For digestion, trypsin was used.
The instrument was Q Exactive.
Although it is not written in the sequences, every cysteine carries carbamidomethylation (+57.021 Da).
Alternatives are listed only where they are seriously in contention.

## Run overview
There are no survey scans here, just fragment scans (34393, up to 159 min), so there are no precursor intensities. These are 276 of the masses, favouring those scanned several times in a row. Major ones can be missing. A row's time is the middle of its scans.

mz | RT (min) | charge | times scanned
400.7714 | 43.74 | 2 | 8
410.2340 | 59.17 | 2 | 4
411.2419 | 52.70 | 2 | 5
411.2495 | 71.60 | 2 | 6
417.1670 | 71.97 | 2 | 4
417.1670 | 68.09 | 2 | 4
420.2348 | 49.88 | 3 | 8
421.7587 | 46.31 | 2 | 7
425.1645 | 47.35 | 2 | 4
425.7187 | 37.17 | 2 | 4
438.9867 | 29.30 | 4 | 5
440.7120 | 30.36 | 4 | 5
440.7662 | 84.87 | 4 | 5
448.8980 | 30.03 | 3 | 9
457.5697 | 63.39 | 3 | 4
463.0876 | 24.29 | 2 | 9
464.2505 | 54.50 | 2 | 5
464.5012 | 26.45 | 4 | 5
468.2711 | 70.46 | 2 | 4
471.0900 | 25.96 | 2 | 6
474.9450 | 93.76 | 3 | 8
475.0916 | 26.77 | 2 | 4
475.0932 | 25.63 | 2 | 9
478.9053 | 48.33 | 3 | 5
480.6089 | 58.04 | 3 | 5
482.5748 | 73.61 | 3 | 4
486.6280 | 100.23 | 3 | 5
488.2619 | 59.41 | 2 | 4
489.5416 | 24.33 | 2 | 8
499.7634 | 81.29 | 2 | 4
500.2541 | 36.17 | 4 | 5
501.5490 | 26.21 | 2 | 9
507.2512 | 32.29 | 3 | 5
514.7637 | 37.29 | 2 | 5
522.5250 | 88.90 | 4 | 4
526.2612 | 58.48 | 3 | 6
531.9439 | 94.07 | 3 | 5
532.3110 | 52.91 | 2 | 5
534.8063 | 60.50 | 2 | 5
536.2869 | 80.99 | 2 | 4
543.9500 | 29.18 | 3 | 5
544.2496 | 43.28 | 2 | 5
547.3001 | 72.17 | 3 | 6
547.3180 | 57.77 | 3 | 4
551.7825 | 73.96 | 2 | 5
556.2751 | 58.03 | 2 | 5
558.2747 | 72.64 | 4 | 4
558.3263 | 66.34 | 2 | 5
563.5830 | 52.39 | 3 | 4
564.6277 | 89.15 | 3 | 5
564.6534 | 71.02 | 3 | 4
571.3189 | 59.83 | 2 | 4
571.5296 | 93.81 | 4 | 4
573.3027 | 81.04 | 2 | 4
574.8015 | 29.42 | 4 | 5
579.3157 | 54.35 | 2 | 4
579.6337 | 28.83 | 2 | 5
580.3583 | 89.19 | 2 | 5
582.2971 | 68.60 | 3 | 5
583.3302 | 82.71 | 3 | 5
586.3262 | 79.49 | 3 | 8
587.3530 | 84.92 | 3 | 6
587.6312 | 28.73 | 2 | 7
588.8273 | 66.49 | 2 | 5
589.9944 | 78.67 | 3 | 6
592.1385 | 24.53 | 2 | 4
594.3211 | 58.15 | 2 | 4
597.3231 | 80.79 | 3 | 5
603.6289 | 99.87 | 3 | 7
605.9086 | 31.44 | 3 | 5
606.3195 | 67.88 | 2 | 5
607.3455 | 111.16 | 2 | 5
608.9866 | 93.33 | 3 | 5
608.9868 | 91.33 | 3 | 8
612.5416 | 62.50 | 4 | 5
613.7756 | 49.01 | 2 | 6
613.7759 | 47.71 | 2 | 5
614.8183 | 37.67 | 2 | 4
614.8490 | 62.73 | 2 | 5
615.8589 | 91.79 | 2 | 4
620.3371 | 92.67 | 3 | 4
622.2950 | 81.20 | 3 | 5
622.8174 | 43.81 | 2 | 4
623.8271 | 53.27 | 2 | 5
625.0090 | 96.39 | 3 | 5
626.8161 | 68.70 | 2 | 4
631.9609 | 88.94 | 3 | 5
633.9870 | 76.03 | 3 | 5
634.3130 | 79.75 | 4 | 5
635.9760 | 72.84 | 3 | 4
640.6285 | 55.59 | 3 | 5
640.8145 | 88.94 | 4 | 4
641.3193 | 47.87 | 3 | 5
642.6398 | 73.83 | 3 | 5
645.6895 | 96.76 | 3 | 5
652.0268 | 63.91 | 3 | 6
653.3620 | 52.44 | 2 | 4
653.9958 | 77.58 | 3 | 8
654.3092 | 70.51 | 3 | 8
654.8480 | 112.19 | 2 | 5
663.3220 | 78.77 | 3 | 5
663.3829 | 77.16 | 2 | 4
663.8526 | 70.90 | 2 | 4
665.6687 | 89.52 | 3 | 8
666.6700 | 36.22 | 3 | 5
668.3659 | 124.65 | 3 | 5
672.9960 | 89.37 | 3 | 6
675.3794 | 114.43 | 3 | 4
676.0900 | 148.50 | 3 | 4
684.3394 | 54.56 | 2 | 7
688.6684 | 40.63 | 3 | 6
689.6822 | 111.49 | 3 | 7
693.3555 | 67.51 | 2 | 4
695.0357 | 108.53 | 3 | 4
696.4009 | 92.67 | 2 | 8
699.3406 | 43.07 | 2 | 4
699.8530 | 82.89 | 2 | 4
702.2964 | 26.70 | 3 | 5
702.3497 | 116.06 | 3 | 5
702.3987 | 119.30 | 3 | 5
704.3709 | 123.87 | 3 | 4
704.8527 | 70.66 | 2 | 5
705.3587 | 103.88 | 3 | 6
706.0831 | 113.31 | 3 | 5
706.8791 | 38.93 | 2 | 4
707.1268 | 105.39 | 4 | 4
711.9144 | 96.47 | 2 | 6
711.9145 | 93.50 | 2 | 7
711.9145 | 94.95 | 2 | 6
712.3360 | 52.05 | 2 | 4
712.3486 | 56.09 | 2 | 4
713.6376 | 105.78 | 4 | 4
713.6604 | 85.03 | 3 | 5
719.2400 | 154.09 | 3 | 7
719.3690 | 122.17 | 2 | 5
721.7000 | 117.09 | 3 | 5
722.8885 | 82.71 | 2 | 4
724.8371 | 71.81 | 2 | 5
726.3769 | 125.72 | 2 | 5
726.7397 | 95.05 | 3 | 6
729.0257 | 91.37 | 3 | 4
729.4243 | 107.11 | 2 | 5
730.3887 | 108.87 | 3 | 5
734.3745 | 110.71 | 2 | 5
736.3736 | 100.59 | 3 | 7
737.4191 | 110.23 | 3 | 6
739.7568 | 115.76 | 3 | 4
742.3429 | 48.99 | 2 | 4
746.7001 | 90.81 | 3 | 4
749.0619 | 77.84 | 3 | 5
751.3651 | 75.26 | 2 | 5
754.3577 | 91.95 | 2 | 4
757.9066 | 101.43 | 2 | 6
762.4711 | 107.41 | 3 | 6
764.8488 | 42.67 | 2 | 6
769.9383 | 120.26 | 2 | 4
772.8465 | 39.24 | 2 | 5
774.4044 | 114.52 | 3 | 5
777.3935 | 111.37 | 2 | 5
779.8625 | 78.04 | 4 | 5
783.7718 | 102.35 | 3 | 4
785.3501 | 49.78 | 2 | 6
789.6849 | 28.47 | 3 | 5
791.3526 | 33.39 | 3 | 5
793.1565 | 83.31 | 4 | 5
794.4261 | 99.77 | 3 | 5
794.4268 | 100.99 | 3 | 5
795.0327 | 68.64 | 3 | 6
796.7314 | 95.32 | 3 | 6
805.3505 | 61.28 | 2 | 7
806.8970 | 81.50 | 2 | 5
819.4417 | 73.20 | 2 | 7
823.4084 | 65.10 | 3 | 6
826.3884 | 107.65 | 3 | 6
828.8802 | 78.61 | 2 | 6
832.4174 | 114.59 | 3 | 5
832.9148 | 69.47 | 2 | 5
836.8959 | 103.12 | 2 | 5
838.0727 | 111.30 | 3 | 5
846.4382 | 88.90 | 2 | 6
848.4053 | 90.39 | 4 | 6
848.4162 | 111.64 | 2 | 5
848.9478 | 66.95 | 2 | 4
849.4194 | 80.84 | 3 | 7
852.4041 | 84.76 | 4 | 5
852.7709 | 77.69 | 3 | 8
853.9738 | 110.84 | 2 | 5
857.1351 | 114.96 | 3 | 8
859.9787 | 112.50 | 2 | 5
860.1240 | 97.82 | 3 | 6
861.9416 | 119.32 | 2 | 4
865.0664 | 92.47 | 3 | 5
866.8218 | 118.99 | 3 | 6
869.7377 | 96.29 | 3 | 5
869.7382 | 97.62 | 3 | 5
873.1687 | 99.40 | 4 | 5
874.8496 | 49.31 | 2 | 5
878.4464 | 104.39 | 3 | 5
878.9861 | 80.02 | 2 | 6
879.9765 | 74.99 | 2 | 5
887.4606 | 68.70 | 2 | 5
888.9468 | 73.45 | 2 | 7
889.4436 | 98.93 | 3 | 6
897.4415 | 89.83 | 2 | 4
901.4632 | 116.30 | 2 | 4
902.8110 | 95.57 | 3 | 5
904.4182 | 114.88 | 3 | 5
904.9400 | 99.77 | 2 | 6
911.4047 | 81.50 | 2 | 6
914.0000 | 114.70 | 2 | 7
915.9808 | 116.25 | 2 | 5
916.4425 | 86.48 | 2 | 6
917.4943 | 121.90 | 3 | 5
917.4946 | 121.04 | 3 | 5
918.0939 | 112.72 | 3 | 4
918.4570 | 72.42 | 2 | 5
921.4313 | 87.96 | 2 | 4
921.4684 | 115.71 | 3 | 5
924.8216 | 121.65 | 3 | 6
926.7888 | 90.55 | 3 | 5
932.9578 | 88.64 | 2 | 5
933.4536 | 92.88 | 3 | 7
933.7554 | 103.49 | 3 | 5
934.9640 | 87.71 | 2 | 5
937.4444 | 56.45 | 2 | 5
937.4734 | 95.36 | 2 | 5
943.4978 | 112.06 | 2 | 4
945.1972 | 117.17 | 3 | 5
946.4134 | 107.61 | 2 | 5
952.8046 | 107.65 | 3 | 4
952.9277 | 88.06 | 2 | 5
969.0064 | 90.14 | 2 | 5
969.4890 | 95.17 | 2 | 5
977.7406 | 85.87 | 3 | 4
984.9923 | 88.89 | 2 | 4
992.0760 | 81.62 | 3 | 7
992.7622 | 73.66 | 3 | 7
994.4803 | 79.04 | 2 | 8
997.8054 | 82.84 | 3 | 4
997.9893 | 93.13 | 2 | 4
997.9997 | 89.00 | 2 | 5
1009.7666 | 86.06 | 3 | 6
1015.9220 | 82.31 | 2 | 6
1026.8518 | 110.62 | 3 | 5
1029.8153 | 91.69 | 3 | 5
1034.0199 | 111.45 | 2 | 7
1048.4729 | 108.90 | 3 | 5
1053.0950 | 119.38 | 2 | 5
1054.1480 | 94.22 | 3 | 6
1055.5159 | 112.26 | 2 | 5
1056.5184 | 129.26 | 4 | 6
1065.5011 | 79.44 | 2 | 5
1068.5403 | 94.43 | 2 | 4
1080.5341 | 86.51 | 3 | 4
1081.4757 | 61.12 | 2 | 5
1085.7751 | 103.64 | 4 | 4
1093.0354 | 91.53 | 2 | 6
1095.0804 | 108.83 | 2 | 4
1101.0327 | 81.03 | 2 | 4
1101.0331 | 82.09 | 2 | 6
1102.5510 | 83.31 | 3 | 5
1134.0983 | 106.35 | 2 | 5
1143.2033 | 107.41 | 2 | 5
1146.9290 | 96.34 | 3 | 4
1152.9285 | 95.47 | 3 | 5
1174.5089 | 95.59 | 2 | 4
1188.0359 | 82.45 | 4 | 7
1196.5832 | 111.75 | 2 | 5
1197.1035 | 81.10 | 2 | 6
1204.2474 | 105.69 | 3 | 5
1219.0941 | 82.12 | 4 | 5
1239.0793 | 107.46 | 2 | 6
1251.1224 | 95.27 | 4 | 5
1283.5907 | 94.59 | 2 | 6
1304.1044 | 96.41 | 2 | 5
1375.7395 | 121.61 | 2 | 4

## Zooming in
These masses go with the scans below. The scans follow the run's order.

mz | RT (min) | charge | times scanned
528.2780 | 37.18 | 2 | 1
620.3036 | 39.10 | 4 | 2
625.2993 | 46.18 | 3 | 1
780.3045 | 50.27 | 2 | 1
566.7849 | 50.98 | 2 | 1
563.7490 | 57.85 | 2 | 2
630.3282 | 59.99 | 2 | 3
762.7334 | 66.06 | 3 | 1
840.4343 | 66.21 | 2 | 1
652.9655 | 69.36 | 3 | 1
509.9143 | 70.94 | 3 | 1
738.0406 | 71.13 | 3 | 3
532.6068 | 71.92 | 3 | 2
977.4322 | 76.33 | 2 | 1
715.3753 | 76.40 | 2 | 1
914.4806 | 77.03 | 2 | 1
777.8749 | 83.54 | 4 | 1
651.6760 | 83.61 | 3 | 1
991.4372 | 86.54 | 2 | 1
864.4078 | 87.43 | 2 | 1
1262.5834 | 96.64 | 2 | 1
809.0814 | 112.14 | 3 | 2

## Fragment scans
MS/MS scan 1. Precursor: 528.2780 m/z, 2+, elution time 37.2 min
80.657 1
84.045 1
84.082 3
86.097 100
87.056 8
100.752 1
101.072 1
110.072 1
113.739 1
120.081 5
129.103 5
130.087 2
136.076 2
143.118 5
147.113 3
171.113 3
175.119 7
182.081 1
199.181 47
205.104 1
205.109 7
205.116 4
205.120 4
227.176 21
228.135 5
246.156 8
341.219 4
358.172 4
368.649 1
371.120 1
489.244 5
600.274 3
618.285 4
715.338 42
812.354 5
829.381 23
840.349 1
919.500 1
Call: ILNPENEAR (99%)
Annotation: 86.10 immonium L/I | 199.18 a2 | 715.34 y6 | 829.38 y7 | 227.18 b2 | 246.16 y2 | 87.06 immonium N | 175.12 y1 | 228.14 internal LN | 489.24 y4 | 812.35 y7-NH3 | 618.29 y5 | 341.22 b3 | 358.17 y6²⁺ | 600.27 y5-H2O | 84.05 immonium E-H2O

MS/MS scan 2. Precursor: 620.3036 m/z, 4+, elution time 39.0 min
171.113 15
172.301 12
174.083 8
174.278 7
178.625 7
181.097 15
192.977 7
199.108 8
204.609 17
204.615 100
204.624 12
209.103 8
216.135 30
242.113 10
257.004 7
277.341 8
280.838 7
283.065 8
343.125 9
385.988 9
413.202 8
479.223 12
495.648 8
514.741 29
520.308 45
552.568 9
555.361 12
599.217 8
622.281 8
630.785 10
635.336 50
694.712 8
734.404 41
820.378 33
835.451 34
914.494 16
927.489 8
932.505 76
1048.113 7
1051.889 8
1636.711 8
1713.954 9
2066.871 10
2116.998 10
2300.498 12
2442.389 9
Call: RGLMTTCHAMTASQPTVDGTSKK (90%)
Annotation: 932.51 y9 | 635.34 y6 | 520.31 y5 | 734.40 y7 | 835.45 y8 | 820.38 b7 | 216.14 internal SK | 514.74 b9²⁺ | 914.49 y9-H2O | 181.10 internal PT-H2O | 171.11 internal GL | 479.22 b8²⁺ | 630.79 b11²⁺ | 413.20 internal PTVD | 199.11 internal PT | 209.10 internal HA

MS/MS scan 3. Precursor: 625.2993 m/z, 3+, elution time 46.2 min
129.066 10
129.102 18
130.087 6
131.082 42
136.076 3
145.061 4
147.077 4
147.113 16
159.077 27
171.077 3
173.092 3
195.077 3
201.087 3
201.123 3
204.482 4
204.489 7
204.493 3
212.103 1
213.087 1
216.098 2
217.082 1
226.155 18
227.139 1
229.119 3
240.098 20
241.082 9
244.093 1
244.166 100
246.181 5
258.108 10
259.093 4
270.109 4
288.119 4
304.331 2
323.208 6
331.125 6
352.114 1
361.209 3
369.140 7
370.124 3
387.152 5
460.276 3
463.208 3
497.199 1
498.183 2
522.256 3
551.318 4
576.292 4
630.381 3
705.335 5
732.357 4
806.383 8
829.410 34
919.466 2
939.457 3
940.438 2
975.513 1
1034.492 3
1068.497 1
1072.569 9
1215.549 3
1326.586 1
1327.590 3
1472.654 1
Call: SAEQEEQPPKLDYDPK (90%)
Annotation: 244.17 y2 | 131.08 a2 | 159.08 b2 | 240.10 internal EQ-H2O | 226.16 y2-H2O | 129.10 y1-H2O | 147.11 y1 | 258.11 internal EQ | 241.08 internal EE-H2O | 1072.57 y9 | 369.14 internal EQE-H2O | 323.21 internal PPK | 130.09 y1-NH3 | 387.15 internal EQE | 732.36 y6-H2O | 270.11 b3-H2O | 551.32 internal PPKLD | 288.12 b3 | 259.09 internal EE | 201.12 internal LD-CO | 522.26 y4 | 201.09 internal AE | 173.09 internal AE-CO | 229.12 internal LD | 136.08 immonium Y | 975.51 y8 | 227.14 y2-NH3 | 213.09 internal DP

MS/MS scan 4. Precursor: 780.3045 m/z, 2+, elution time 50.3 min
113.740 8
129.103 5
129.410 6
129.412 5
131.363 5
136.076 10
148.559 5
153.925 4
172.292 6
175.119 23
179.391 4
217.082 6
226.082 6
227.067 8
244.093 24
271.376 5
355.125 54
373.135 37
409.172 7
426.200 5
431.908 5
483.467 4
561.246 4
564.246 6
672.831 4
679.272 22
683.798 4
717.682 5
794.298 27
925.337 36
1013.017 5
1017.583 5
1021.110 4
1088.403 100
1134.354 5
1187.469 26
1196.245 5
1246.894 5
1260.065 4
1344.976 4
Call: EDQVYMDDEMER (99%)
Annotation: 1088.40 y8 | 355.13 b3-H2O | 373.14 b3 | 925.34 y7 | 794.30 y6 | 1187.47 y9 | 244.09 internal DQ | 175.12 y1 | 679.27 y5 | 136.08 immonium Y | 227.07 b2-H2O | 564.25 y4 | 217.08 a2

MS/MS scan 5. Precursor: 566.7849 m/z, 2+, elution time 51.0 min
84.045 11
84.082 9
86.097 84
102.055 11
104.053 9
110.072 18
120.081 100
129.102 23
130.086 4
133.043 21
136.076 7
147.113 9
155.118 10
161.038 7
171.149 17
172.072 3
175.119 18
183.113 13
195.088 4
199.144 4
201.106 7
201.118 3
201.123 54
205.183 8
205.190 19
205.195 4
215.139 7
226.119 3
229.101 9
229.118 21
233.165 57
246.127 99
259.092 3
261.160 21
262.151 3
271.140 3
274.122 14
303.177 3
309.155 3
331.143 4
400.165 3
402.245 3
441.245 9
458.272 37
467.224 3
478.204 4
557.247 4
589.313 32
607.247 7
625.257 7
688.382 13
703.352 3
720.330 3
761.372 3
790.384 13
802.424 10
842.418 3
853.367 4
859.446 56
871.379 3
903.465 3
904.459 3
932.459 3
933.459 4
Call: CLGNVMPVSR (99%)
Annotation: 246.13 a2 | 86.10 immonium L/I | 859.45 y8 | 458.27 y4 | 589.31 y5 | 133.04 a1 | 175.12 y1 | 274.12 b2 | 688.38 y6 | 802.42 y7 | 229.10 internal MP | 441.25 y4-NH3 | 104.05 immonium M | 201.11 internal MP-CO | 331.14 b3 | 271.14 internal GNV | 172.07 internal GN | 262.15 y2 | 842.42 y8-NH3

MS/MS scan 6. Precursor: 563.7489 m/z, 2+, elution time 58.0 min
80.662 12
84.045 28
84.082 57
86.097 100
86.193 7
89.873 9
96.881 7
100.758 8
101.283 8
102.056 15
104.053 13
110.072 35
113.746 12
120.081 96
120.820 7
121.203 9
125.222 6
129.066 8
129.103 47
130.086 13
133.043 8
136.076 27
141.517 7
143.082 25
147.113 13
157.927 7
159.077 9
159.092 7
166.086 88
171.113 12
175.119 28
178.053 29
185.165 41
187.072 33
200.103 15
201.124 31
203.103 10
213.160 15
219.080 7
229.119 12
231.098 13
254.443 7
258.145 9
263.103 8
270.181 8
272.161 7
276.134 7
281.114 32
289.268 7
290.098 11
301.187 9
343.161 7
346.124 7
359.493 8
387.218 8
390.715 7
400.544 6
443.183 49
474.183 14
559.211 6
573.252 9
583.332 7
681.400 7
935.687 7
Call: unknown

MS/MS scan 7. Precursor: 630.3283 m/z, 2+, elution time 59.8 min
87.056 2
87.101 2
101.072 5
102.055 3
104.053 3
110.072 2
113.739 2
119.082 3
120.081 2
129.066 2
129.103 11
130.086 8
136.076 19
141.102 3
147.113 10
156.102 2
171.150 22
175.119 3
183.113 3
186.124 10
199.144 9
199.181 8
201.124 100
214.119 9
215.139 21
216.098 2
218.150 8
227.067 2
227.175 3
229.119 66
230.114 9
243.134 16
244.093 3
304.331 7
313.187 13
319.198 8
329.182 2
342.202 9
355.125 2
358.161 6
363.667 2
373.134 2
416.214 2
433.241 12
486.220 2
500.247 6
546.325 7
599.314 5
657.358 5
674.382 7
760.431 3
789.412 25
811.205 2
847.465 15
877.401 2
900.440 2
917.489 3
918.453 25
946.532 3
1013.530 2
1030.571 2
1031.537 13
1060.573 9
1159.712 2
Call: DLLEDQLNTAK (99%)
Annotation: 201.12 a2 | 229.12 b2 | 789.41 y7 | 918.45 y8 | 215.14 internal LE-CO | 243.13 internal LE | 1031.54 y9 | 433.24 y4 | 129.10 y1-H2O | 147.11 y1 | 342.20 b3 | 218.15 y2 | 319.20 y3 | 199.18 internal LL-CO | 130.09 y1-NH3 | 546.33 y5 | 674.38 y6 | 358.16 internal LED | 101.07 immonium Q | 657.36 y6-NH3 | 227.18 internal LL | 244.09 internal DQ | 102.06 immonium E | 355.13 internal EDQ-H2O | 373.13 internal EDQ | 216.10 internal NT | 900.44 y8-H2O | 1013.53 y9-H2O | 416.21 y4-NH3 | 486.22 internal LEDQ | 87.06 immonium N | 329.18 y6-NH3²⁺

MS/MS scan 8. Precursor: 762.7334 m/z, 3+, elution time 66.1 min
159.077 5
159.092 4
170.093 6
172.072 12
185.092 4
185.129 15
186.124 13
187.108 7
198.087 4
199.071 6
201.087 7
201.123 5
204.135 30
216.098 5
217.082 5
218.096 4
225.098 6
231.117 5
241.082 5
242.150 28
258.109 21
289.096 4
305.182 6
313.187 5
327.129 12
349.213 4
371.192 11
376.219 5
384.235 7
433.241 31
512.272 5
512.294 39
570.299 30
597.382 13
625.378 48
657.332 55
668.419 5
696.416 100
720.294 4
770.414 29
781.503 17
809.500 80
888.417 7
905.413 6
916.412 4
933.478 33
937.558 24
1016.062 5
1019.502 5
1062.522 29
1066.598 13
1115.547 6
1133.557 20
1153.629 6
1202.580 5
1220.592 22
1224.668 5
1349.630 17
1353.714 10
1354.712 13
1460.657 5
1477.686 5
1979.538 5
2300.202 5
Call: RQVQIALQESAEYLSHGATGK (99%)
Annotation: 696.42 b6 | 809.50 b7 | 657.33 y7 | 625.38 b5 | 512.29 b4 | 933.48 y9 | 433.24 y5 | 204.14 y2 | 570.30 y6 | 1062.52 y10 | 770.41 y8 | 242.15 internal QI | 937.56 b8 | 1220.59 y12 | 258.11 internal QE | 1133.56 y11 | 781.50 a7 | 1349.63 y13 | 185.13 internal IA | 597.38 a5 | 1066.60 b9 | 186.12 y2-H2O | 1354.71 b12 isotope | 371.19 internal LQE | 1353.71 b12 | 187.11 y2-NH3 | 201.09 internal AE | 384.24 b3 | 305.18 y3 | 225.10 internal SH | 1115.55 y11-H2O | 199.07 internal ES-H2O | 1153.63 b10 | 1224.67 b11 | 217.08 internal ES | 1202.58 y12-H2O | 201.12 internal LS | 376.22 y4 | 668.42 a6 | 159.08 internal SA | 313.19 internal QIA | 1477.69 y14 | 1460.66 y14-NH3

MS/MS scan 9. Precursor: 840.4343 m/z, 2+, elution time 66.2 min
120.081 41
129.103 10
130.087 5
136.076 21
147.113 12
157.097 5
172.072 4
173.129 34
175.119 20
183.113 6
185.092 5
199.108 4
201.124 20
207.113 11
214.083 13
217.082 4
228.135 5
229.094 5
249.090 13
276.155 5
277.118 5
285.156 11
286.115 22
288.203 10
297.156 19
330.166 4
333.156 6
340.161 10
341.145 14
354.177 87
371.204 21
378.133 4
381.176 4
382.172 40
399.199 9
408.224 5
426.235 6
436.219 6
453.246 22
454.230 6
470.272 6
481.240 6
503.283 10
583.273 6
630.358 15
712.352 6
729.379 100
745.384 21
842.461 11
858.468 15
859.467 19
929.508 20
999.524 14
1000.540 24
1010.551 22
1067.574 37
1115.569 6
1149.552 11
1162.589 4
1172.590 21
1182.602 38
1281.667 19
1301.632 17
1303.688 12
Call: GGNGLVDGPALPENLEK (99%)
Annotation: 729.38 y6 | 382.17 b5-NH3 | 1182.60 y11 | 1067.57 y10 | 1010.55 y9 | 286.12 b4 | 371.20 a5 | 1281.67 y12 | 341.15 internal PEN | 147.11 y1 | 285.16 internal NGL | 842.46 y7 | 503.28 y4 | 129.10 y1-H2O | 399.20 b5 | 454.23 internal LPEN | 481.24 b6-NH3 | 712.35 y6-NH3 | 583.27 internal PENLE | 130.09 y1-NH3 | 229.09 b3 | 276.16 y2

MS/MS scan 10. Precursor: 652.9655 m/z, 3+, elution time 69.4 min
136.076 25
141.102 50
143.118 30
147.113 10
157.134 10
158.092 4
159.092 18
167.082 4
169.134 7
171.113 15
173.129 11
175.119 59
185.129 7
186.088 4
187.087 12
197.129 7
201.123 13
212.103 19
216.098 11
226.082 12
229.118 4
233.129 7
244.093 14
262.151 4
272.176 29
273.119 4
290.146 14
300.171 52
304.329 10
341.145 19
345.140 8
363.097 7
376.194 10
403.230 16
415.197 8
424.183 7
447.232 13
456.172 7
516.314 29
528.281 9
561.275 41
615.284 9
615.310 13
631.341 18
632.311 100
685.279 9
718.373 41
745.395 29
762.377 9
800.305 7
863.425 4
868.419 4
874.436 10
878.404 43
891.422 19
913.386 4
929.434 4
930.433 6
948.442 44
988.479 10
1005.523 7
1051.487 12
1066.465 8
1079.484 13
Call: VTREEFEGMCSDLLDR (99%)
Annotation: 175.12 y1 | 948.44 b8 | 878.40 y7 | 718.37 y6 | 516.31 y4 | 891.42 b7 | 631.34 y5 | 403.23 y3 | 290.15 y2 | 615.31 b5 | 1079.48 b9 | 201.12 b2 | 1051.49 a9 | 173.13 a2 | 762.38 b6 | 1066.47 y9 | 363.10 internal CSD | 930.43 b8-H2O | 863.43 a7 | 158.09 y1-NH3 | 273.12 y2-NH3
Likely interfering peptide: IWLDPNETNEIANANSR, charge 3, m/z 652.99; its peaks: 262.15 y2 | 300.17 b2 | 376.19 y3 | 447.23 y4 | 528.28 b4 | 561.28 y5 | 632.31 y6 | 745.40 y7 | 868.42 b7 | 874.44 y8 | 988.48 y9

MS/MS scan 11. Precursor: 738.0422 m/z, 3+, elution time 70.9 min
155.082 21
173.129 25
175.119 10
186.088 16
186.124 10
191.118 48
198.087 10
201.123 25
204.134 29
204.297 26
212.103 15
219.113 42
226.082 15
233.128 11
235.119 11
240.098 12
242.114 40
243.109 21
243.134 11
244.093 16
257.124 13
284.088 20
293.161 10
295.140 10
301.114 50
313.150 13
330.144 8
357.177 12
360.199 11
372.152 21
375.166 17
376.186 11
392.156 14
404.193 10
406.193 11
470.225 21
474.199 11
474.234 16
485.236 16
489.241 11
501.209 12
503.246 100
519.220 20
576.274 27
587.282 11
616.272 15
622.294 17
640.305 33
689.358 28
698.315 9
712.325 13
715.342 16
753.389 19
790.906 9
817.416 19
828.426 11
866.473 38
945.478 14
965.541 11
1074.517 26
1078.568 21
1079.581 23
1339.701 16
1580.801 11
Call: FAGQDIPGSPYNVIIHPSDGK (99%)
Annotation: 503.25 y5 | 301.11 internal GQD | 191.12 a2 | 219.11 b2 | 242.11 internal PGS | 866.47 y8 | 640.31 y6 | 204.13 y2 | 1079.58 y10 | 372.15 internal AGQD | 519.22 b5 | 753.39 y7 | 375.17 internal PYN | 622.29 y6-H2O | 1339.70 y12 | 485.24 y5-H2O | 474.23 internal PYNV | 616.27 internal PGSPYN | 257.12 internal AGQ | 712.33 b7-NH3 | 357.18 internal QDI | 501.21 b5-H2O | 965.54 y9 | 1580.80 y15 | 406.19 y4 | 404.19 b4 | 186.12 y2-H2O | 790.91 y15²⁺

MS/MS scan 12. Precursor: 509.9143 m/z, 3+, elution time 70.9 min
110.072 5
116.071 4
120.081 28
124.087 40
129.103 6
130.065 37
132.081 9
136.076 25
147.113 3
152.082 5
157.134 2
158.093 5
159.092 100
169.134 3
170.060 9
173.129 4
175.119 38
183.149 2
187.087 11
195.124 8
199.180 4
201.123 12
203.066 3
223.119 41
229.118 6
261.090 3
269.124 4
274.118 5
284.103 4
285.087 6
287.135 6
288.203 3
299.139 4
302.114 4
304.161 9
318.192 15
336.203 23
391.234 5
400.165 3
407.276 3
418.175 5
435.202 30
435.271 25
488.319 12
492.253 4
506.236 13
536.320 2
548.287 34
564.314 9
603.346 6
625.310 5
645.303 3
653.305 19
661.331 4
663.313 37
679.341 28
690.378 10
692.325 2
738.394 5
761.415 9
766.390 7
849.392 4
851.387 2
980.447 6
Call: unassigned

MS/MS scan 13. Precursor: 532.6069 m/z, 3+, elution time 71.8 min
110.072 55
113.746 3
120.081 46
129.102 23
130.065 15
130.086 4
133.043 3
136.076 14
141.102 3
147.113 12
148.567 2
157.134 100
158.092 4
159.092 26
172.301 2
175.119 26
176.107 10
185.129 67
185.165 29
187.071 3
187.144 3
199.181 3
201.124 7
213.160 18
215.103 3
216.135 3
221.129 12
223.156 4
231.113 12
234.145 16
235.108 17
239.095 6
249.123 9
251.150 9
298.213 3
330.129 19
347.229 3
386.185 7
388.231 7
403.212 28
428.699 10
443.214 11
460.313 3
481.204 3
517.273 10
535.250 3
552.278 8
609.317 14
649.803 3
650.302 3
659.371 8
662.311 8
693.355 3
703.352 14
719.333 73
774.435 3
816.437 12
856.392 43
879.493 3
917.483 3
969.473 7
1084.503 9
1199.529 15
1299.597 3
Call: LAIVDDLHGMQPMR (99%)
Annotation: 157.13 a2 | 719.33 y6 | 185.13 b2 | 110.07 immonium H | 856.39 y7 | 185.17 internal IV-CO | 403.21 y3 | 175.12 y1 | 330.13 internal VDD | 213.16 internal IV | 1199.53 y10 | 443.21 internal IVDD | 428.70 y7²⁺ | 251.15 internal LH | 1084.50 y9 | 662.31 y5 | 386.19 y3-NH3 | 969.47 y8 | 223.16 internal LH-CO | 158.09 y1-NH3 | 298.21 b3 | 215.10 internal VD | 650.30 y11²⁺ isotope | 649.80 y11²⁺ | 481.20 internal DDLH

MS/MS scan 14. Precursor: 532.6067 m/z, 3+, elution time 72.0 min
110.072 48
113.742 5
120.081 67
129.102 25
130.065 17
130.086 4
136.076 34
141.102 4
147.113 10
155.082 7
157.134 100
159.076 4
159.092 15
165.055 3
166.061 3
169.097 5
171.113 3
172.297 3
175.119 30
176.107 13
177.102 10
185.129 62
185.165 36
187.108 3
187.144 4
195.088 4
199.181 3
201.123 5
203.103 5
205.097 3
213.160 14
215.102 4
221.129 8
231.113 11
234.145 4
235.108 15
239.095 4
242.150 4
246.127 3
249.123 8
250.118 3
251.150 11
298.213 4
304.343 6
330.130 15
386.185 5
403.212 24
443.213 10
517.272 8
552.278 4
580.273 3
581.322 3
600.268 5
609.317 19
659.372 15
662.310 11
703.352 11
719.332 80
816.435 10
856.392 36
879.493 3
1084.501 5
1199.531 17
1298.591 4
Same precursor as scan 13 and at about the same time. The peaks in common include scan 13's b3, y1, y3, y5, y6, y7, y9 and y10.
Call: LAIVDDLHGMQPMR (99%)
Annotation: 157.13 a2 | 719.33 y6 | 185.13 b2 | 110.07 immonium H | 856.39 y7 | 185.17 internal IV-CO | 175.12 y1 | 403.21 y3 | 1199.53 y10 | 330.13 internal VDD | 213.16 internal IV | 251.15 internal LH | 662.31 y5 | 443.21 internal IVDD | 386.19 y3-NH3 | 1084.50 y9 | 600.27 y10²⁺ | 215.10 internal VD | 195.09 internal HG | 1298.59 y11 | 298.21 b3 | 187.11 internal VD-CO

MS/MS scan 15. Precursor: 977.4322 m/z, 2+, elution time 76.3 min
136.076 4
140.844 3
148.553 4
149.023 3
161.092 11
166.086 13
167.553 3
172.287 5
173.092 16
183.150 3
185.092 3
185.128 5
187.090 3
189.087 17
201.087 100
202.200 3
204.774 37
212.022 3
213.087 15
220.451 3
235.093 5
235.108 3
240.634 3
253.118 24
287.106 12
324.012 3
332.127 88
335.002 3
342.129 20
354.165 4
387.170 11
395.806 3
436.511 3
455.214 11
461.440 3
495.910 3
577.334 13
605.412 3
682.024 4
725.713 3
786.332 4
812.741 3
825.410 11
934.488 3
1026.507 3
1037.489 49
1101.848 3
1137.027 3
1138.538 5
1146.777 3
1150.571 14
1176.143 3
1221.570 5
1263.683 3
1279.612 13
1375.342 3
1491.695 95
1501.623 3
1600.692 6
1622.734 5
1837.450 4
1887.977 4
Call: AEMMPDELPDRSEVTSF (99%)
Annotation: 201.09 b2 | 1491.70 y13 | 332.13 b3 | 1037.49 y9 | 253.12 y2 | 342.13 internal PDE | 189.09 internal TS | 173.09 a2 | 213.09 internal PD | 1150.57 y10 | 1279.61 y11 | 166.09 y1 | 825.41 y7 | 161.09 internal TS-CO | 455.21 internal PDEL | 1600.69 b14 | 1622.73 y14 | 354.17 y3 | 235.11 y2-H2O | 1501.62 b13 | 185.09 internal PD-CO

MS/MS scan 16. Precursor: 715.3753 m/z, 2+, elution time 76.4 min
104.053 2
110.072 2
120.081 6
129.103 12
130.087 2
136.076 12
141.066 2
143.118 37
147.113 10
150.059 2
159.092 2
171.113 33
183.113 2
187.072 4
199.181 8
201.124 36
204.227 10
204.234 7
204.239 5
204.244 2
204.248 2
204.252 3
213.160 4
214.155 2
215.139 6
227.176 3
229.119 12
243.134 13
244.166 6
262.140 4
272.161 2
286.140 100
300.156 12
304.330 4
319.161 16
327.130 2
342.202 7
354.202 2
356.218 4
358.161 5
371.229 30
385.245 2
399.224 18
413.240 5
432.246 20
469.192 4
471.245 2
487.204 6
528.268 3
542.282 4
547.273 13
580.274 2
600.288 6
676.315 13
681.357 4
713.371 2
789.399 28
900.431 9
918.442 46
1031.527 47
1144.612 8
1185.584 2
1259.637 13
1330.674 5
Call: VADIIEIEDLGDK (99%)
Annotation: 286.14 b3 | 1031.53 y9 | 918.44 y8 | 143.12 a2 | 201.12 internal DI-CO | 171.11 b2 | 371.23 a4 | 789.40 y7 | 432.25 y4 | 399.22 b4 | 319.16 y3 | 676.32 y6 | 547.27 y5 | 243.13 internal IE | 1259.64 y11 | 300.16 internal ADI | 129.10 y1-H2O | 229.12 internal DI | 147.11 y1 | 900.43 y8-H2O | 1144.61 y10 | 199.18 internal II-CO | 342.20 internal DII | 215.14 internal IE-CO | 487.20 internal EIED | 1330.67 y12 | 358.16 internal IED | 413.24 internal ADII | 262.14 y2 | 187.07 internal AD | 356.22 internal IIE | 227.18 internal II | 130.09 y1-NH3 | 471.25 internal DIIE

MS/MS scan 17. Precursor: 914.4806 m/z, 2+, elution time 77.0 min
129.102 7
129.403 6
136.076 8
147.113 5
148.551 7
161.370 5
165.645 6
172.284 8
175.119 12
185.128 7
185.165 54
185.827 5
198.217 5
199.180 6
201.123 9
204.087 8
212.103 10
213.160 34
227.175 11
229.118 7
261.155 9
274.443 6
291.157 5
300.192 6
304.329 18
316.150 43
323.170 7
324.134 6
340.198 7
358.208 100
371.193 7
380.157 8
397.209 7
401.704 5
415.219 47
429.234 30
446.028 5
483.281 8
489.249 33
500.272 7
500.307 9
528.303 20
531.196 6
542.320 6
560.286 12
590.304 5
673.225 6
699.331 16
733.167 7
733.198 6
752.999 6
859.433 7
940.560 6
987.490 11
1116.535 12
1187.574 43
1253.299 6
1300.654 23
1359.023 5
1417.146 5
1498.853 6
Call: LVSDLIAEQDLAAMPNK (99%)
Annotation: 358.21 y3 | 185.17 a2 | 415.22 b4 | 316.15 internal SDL | 1187.57 y11 | 213.16 b2 | 489.25 y4 | 429.23 internal SDLI | 1300.65 y12 | 528.30 b5 | 560.29 y5 | 1116.54 y10 | 987.49 y9 | 227.18 internal LI | 212.10 internal PN | 201.12 internal DL-CO | 500.31 a5 | 261.16 y2 | 397.21 b4-H2O | 859.43 y8 | 229.12 internal DL | 371.19 internal DLAA | 129.10 y1-H2O | 185.13 internal IA | 340.20 y3-H2O | 300.19 b3 | 199.18 internal LI-CO | 147.11 y1

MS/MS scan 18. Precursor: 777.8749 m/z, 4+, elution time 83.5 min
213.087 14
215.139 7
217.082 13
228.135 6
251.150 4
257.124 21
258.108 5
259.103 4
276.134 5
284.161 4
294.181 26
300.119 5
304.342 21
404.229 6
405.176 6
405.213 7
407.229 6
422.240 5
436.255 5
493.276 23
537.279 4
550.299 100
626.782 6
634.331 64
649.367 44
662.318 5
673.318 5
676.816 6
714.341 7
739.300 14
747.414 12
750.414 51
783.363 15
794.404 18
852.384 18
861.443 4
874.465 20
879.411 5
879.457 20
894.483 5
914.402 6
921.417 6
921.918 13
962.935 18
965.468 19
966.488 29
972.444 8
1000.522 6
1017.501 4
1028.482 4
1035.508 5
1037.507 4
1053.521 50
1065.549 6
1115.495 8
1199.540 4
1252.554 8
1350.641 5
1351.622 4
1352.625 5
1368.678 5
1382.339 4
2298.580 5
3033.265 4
Call: AEEDSGRLEQHVVDFETISSETVGAQFK (99%)
Annotation: 550.30 y5 | 634.33 y12²⁺ | 750.41 y7 | 1053.52 y10 | 649.37 y6 | 966.49 y9 | 294.18 y2 | 493.28 y4 | 257.12 internal GAQ | 879.46 y8 | 962.94 b17-H2O²⁺ | 783.36 b14²⁺ | 217.08 internal SE | 921.92 b16²⁺ isotope | 1115.50 b10 | 1252.55 b11 | 405.21 y3-NH3 | 215.14 internal TI | 626.78 b11²⁺ | 921.42 b16²⁺ | 228.14 internal VGA | 404.23 y3-H2O | 258.11 internal EQ | 1352.63 b12 isotope | 422.24 y3 | 1035.51 y10-H2O | 276.13 internal QF | 1028.48 b18²⁺ | 861.44 y8-H2O | 1351.62 b12

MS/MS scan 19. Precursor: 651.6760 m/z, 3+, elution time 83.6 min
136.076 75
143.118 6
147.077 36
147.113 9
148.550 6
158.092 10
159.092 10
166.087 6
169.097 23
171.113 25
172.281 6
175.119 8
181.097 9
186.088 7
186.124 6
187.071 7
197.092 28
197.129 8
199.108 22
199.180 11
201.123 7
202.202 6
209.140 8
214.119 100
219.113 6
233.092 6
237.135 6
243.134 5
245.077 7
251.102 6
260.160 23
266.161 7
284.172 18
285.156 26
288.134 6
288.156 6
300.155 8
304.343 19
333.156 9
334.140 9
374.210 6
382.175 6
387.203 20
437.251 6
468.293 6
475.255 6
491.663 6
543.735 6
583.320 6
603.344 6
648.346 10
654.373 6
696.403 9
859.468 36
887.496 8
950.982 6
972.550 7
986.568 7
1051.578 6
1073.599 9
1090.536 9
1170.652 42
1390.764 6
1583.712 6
Call: VNAFYSTPTIYLDALHK (99%)
Annotation: 214.12 b2 | 136.08 immonium Y | 1170.65 y10 | 859.47 y7 | 197.09 b2-NH3 | 285.16 b3 | 171.11 internal TP-CO | 199.11 internal TP | 284.17 y2 | 158.09 internal NA-CO | 696.40 y6 | 333.16 internal NAF | 181.10 internal TP-H2O | 1073.60 y9 | 147.11 y1 | 300.16 internal TPT | 186.09 internal NA | 187.07 internal DA | 972.55 y8 | 266.16 y2-H2O | 186.12 a2 | 583.32 y5 | 219.11 internal AF | 468.29 y4 | 475.26 internal PTIY | 233.09 internal YS-H2O | 382.18 internal AFY | 251.10 internal YS

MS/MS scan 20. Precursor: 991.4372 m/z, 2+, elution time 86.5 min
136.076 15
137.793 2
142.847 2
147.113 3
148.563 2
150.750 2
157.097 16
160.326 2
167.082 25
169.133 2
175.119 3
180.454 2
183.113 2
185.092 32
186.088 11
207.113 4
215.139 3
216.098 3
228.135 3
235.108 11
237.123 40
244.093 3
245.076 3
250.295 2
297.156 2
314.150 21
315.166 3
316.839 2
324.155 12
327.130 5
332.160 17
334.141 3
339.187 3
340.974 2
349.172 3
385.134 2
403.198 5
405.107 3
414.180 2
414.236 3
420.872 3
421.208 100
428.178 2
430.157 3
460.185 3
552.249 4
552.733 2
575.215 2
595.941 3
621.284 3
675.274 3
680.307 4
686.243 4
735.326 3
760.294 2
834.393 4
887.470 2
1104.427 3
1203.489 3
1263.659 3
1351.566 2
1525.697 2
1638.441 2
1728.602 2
Call: GQDECGIESQVVAGMPSFA (99%)
Annotation: 421.21 y4 | 237.12 y2 | 185.09 internal PS | 167.08 internal PS-H2O | 314.15 internal PSF-H2O | 332.16 internal PSF | 157.10 internal PS-CO | 324.16 y3 | 235.11 internal SF | 186.09 b2 | 403.20 y4-H2O | 207.11 internal SF-CO | 680.31 y7 | 552.25 y5 | 430.16 b4 | 1104.43 b10 | 1203.49 b11 | 414.24 internal SQVV | 245.08 internal DE | 315.17 internal SQV | 405.11 internal DEC | 460.19 internal ECGI | 228.14 internal QV | 216.10 internal SQ | 244.09 internal QD | 760.29 b7 | 297.16 internal SQV-H2O

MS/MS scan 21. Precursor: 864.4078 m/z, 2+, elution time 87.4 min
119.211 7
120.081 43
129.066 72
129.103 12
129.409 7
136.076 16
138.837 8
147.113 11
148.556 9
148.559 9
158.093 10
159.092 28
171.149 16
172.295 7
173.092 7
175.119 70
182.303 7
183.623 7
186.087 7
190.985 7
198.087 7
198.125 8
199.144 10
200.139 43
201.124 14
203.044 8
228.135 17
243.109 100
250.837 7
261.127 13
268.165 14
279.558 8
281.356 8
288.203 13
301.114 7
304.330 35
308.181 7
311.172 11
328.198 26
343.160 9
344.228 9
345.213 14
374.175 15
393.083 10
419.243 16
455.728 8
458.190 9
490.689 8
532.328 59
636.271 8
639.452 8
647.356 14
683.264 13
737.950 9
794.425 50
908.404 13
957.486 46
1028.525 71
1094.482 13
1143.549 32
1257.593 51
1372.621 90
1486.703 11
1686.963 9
Call: GANIDNDAYFDLMIR (99%)
Annotation: 243.11 b3 | 1372.62 y11 | 129.07 b2 | 1028.53 y8 | 175.12 y1 | 532.33 y4 | 1257.59 y10 | 794.43 y6 | 957.49 y7 | 200.14 internal NI-CO | 120.08 immonium F | 1143.55 y9 | 228.14 internal NI | 136.08 immonium Y | 419.24 y3 | 647.36 y5 | 288.20 y2 | 683.26 b7-NH3 | 158.09 y1-NH3 | 458.19 internal IDND | 343.16 internal NID | 186.09 internal AN | 301.11 internal NDA

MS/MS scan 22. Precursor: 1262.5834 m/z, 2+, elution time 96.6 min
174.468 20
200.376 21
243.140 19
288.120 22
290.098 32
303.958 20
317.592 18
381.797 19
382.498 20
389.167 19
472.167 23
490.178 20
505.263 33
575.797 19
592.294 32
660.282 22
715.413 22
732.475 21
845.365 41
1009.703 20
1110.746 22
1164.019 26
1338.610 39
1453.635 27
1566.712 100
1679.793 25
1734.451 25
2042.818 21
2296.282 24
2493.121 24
Call: AESSDVANAILDGADCVMLSGETAK (90%)
Annotation: 1566.71 y15 | 845.37 b9 | 1338.61 y13 | 505.26 y5 | 592.29 y6 | 290.10 internal SSD | 1453.64 y14 | 1679.79 y16 | 472.17 b5-H2O | 660.28 b7 | 288.12 b3 | 490.18 b5 | 389.17 internal SSDV

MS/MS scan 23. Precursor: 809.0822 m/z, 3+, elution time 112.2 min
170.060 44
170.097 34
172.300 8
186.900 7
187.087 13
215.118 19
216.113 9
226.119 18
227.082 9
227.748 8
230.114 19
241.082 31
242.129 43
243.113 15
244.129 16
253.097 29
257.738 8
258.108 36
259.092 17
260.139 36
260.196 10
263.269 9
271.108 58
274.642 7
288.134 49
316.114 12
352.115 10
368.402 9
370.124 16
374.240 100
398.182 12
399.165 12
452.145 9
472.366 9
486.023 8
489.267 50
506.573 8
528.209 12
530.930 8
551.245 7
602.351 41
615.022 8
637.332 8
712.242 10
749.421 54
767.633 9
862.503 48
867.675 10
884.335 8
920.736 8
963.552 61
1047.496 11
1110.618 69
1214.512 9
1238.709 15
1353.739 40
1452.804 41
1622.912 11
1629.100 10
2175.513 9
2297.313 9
Call: WTQEEEGIVDKFTLFLDGGLK (99%)
Annotation: 374.24 y4 | 1110.62 y10 | 963.55 y9 | 749.42 y7 | 489.27 y5 | 288.13 b2 | 862.50 y8 | 1452.80 y13 | 602.35 y6 | 1353.74 y12 | 260.14 a2 | 258.11 internal QE | 241.08 internal EE-H2O | 230.11 internal TQ | 259.09 internal EE | 244.13 internal DK | 1238.71 y11 | 316.11 internal EEG | 399.17 b3-NH3 | 398.18 b3-H2O | 528.21 b4-NH3 | 1622.91 y15 | 260.20 y2

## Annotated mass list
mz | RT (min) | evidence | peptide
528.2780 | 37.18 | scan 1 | ILNPENEAR
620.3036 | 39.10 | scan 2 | RGLMTTCHAMTASQPTVDGTSKK
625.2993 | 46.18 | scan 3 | SAEQEEQPPKLDYDPK
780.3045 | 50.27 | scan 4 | EDQVYMDDEMER
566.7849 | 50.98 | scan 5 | CLGNVMPVSR
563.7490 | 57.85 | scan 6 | unknown
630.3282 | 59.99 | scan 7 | DLLEDQLNTAK
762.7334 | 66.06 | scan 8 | RQVQIALQESAEYLSHGATGK
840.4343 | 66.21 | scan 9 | GGNGLVDGPALPENLEK
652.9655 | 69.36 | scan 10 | VTREEFEGMCSDLLDR
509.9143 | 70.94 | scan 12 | unknown
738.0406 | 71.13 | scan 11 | FAGQDIPGSPYNVIIHPSDGK
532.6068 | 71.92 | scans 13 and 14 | LAIVDDLHGMQPMR
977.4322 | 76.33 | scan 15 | AEMMPDELPDRSEVTSF
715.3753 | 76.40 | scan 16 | VADIIEIEDLGDK
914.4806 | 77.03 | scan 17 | LVSDLIAEQDLAAMPNK
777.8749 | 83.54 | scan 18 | AEEDSGRLEQHVVDFETISSETVGAQFK
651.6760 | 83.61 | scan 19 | VNAFYSTPTIYLDALHK
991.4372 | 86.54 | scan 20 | GQDECGIESQVVAGMPSFA
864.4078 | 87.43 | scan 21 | GANIDNDAYFDLMIR
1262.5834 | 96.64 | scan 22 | AESSDVANAILDGADCVMLSGETAK
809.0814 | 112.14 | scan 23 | WTQEEEGIVDKFTLFLDGGLK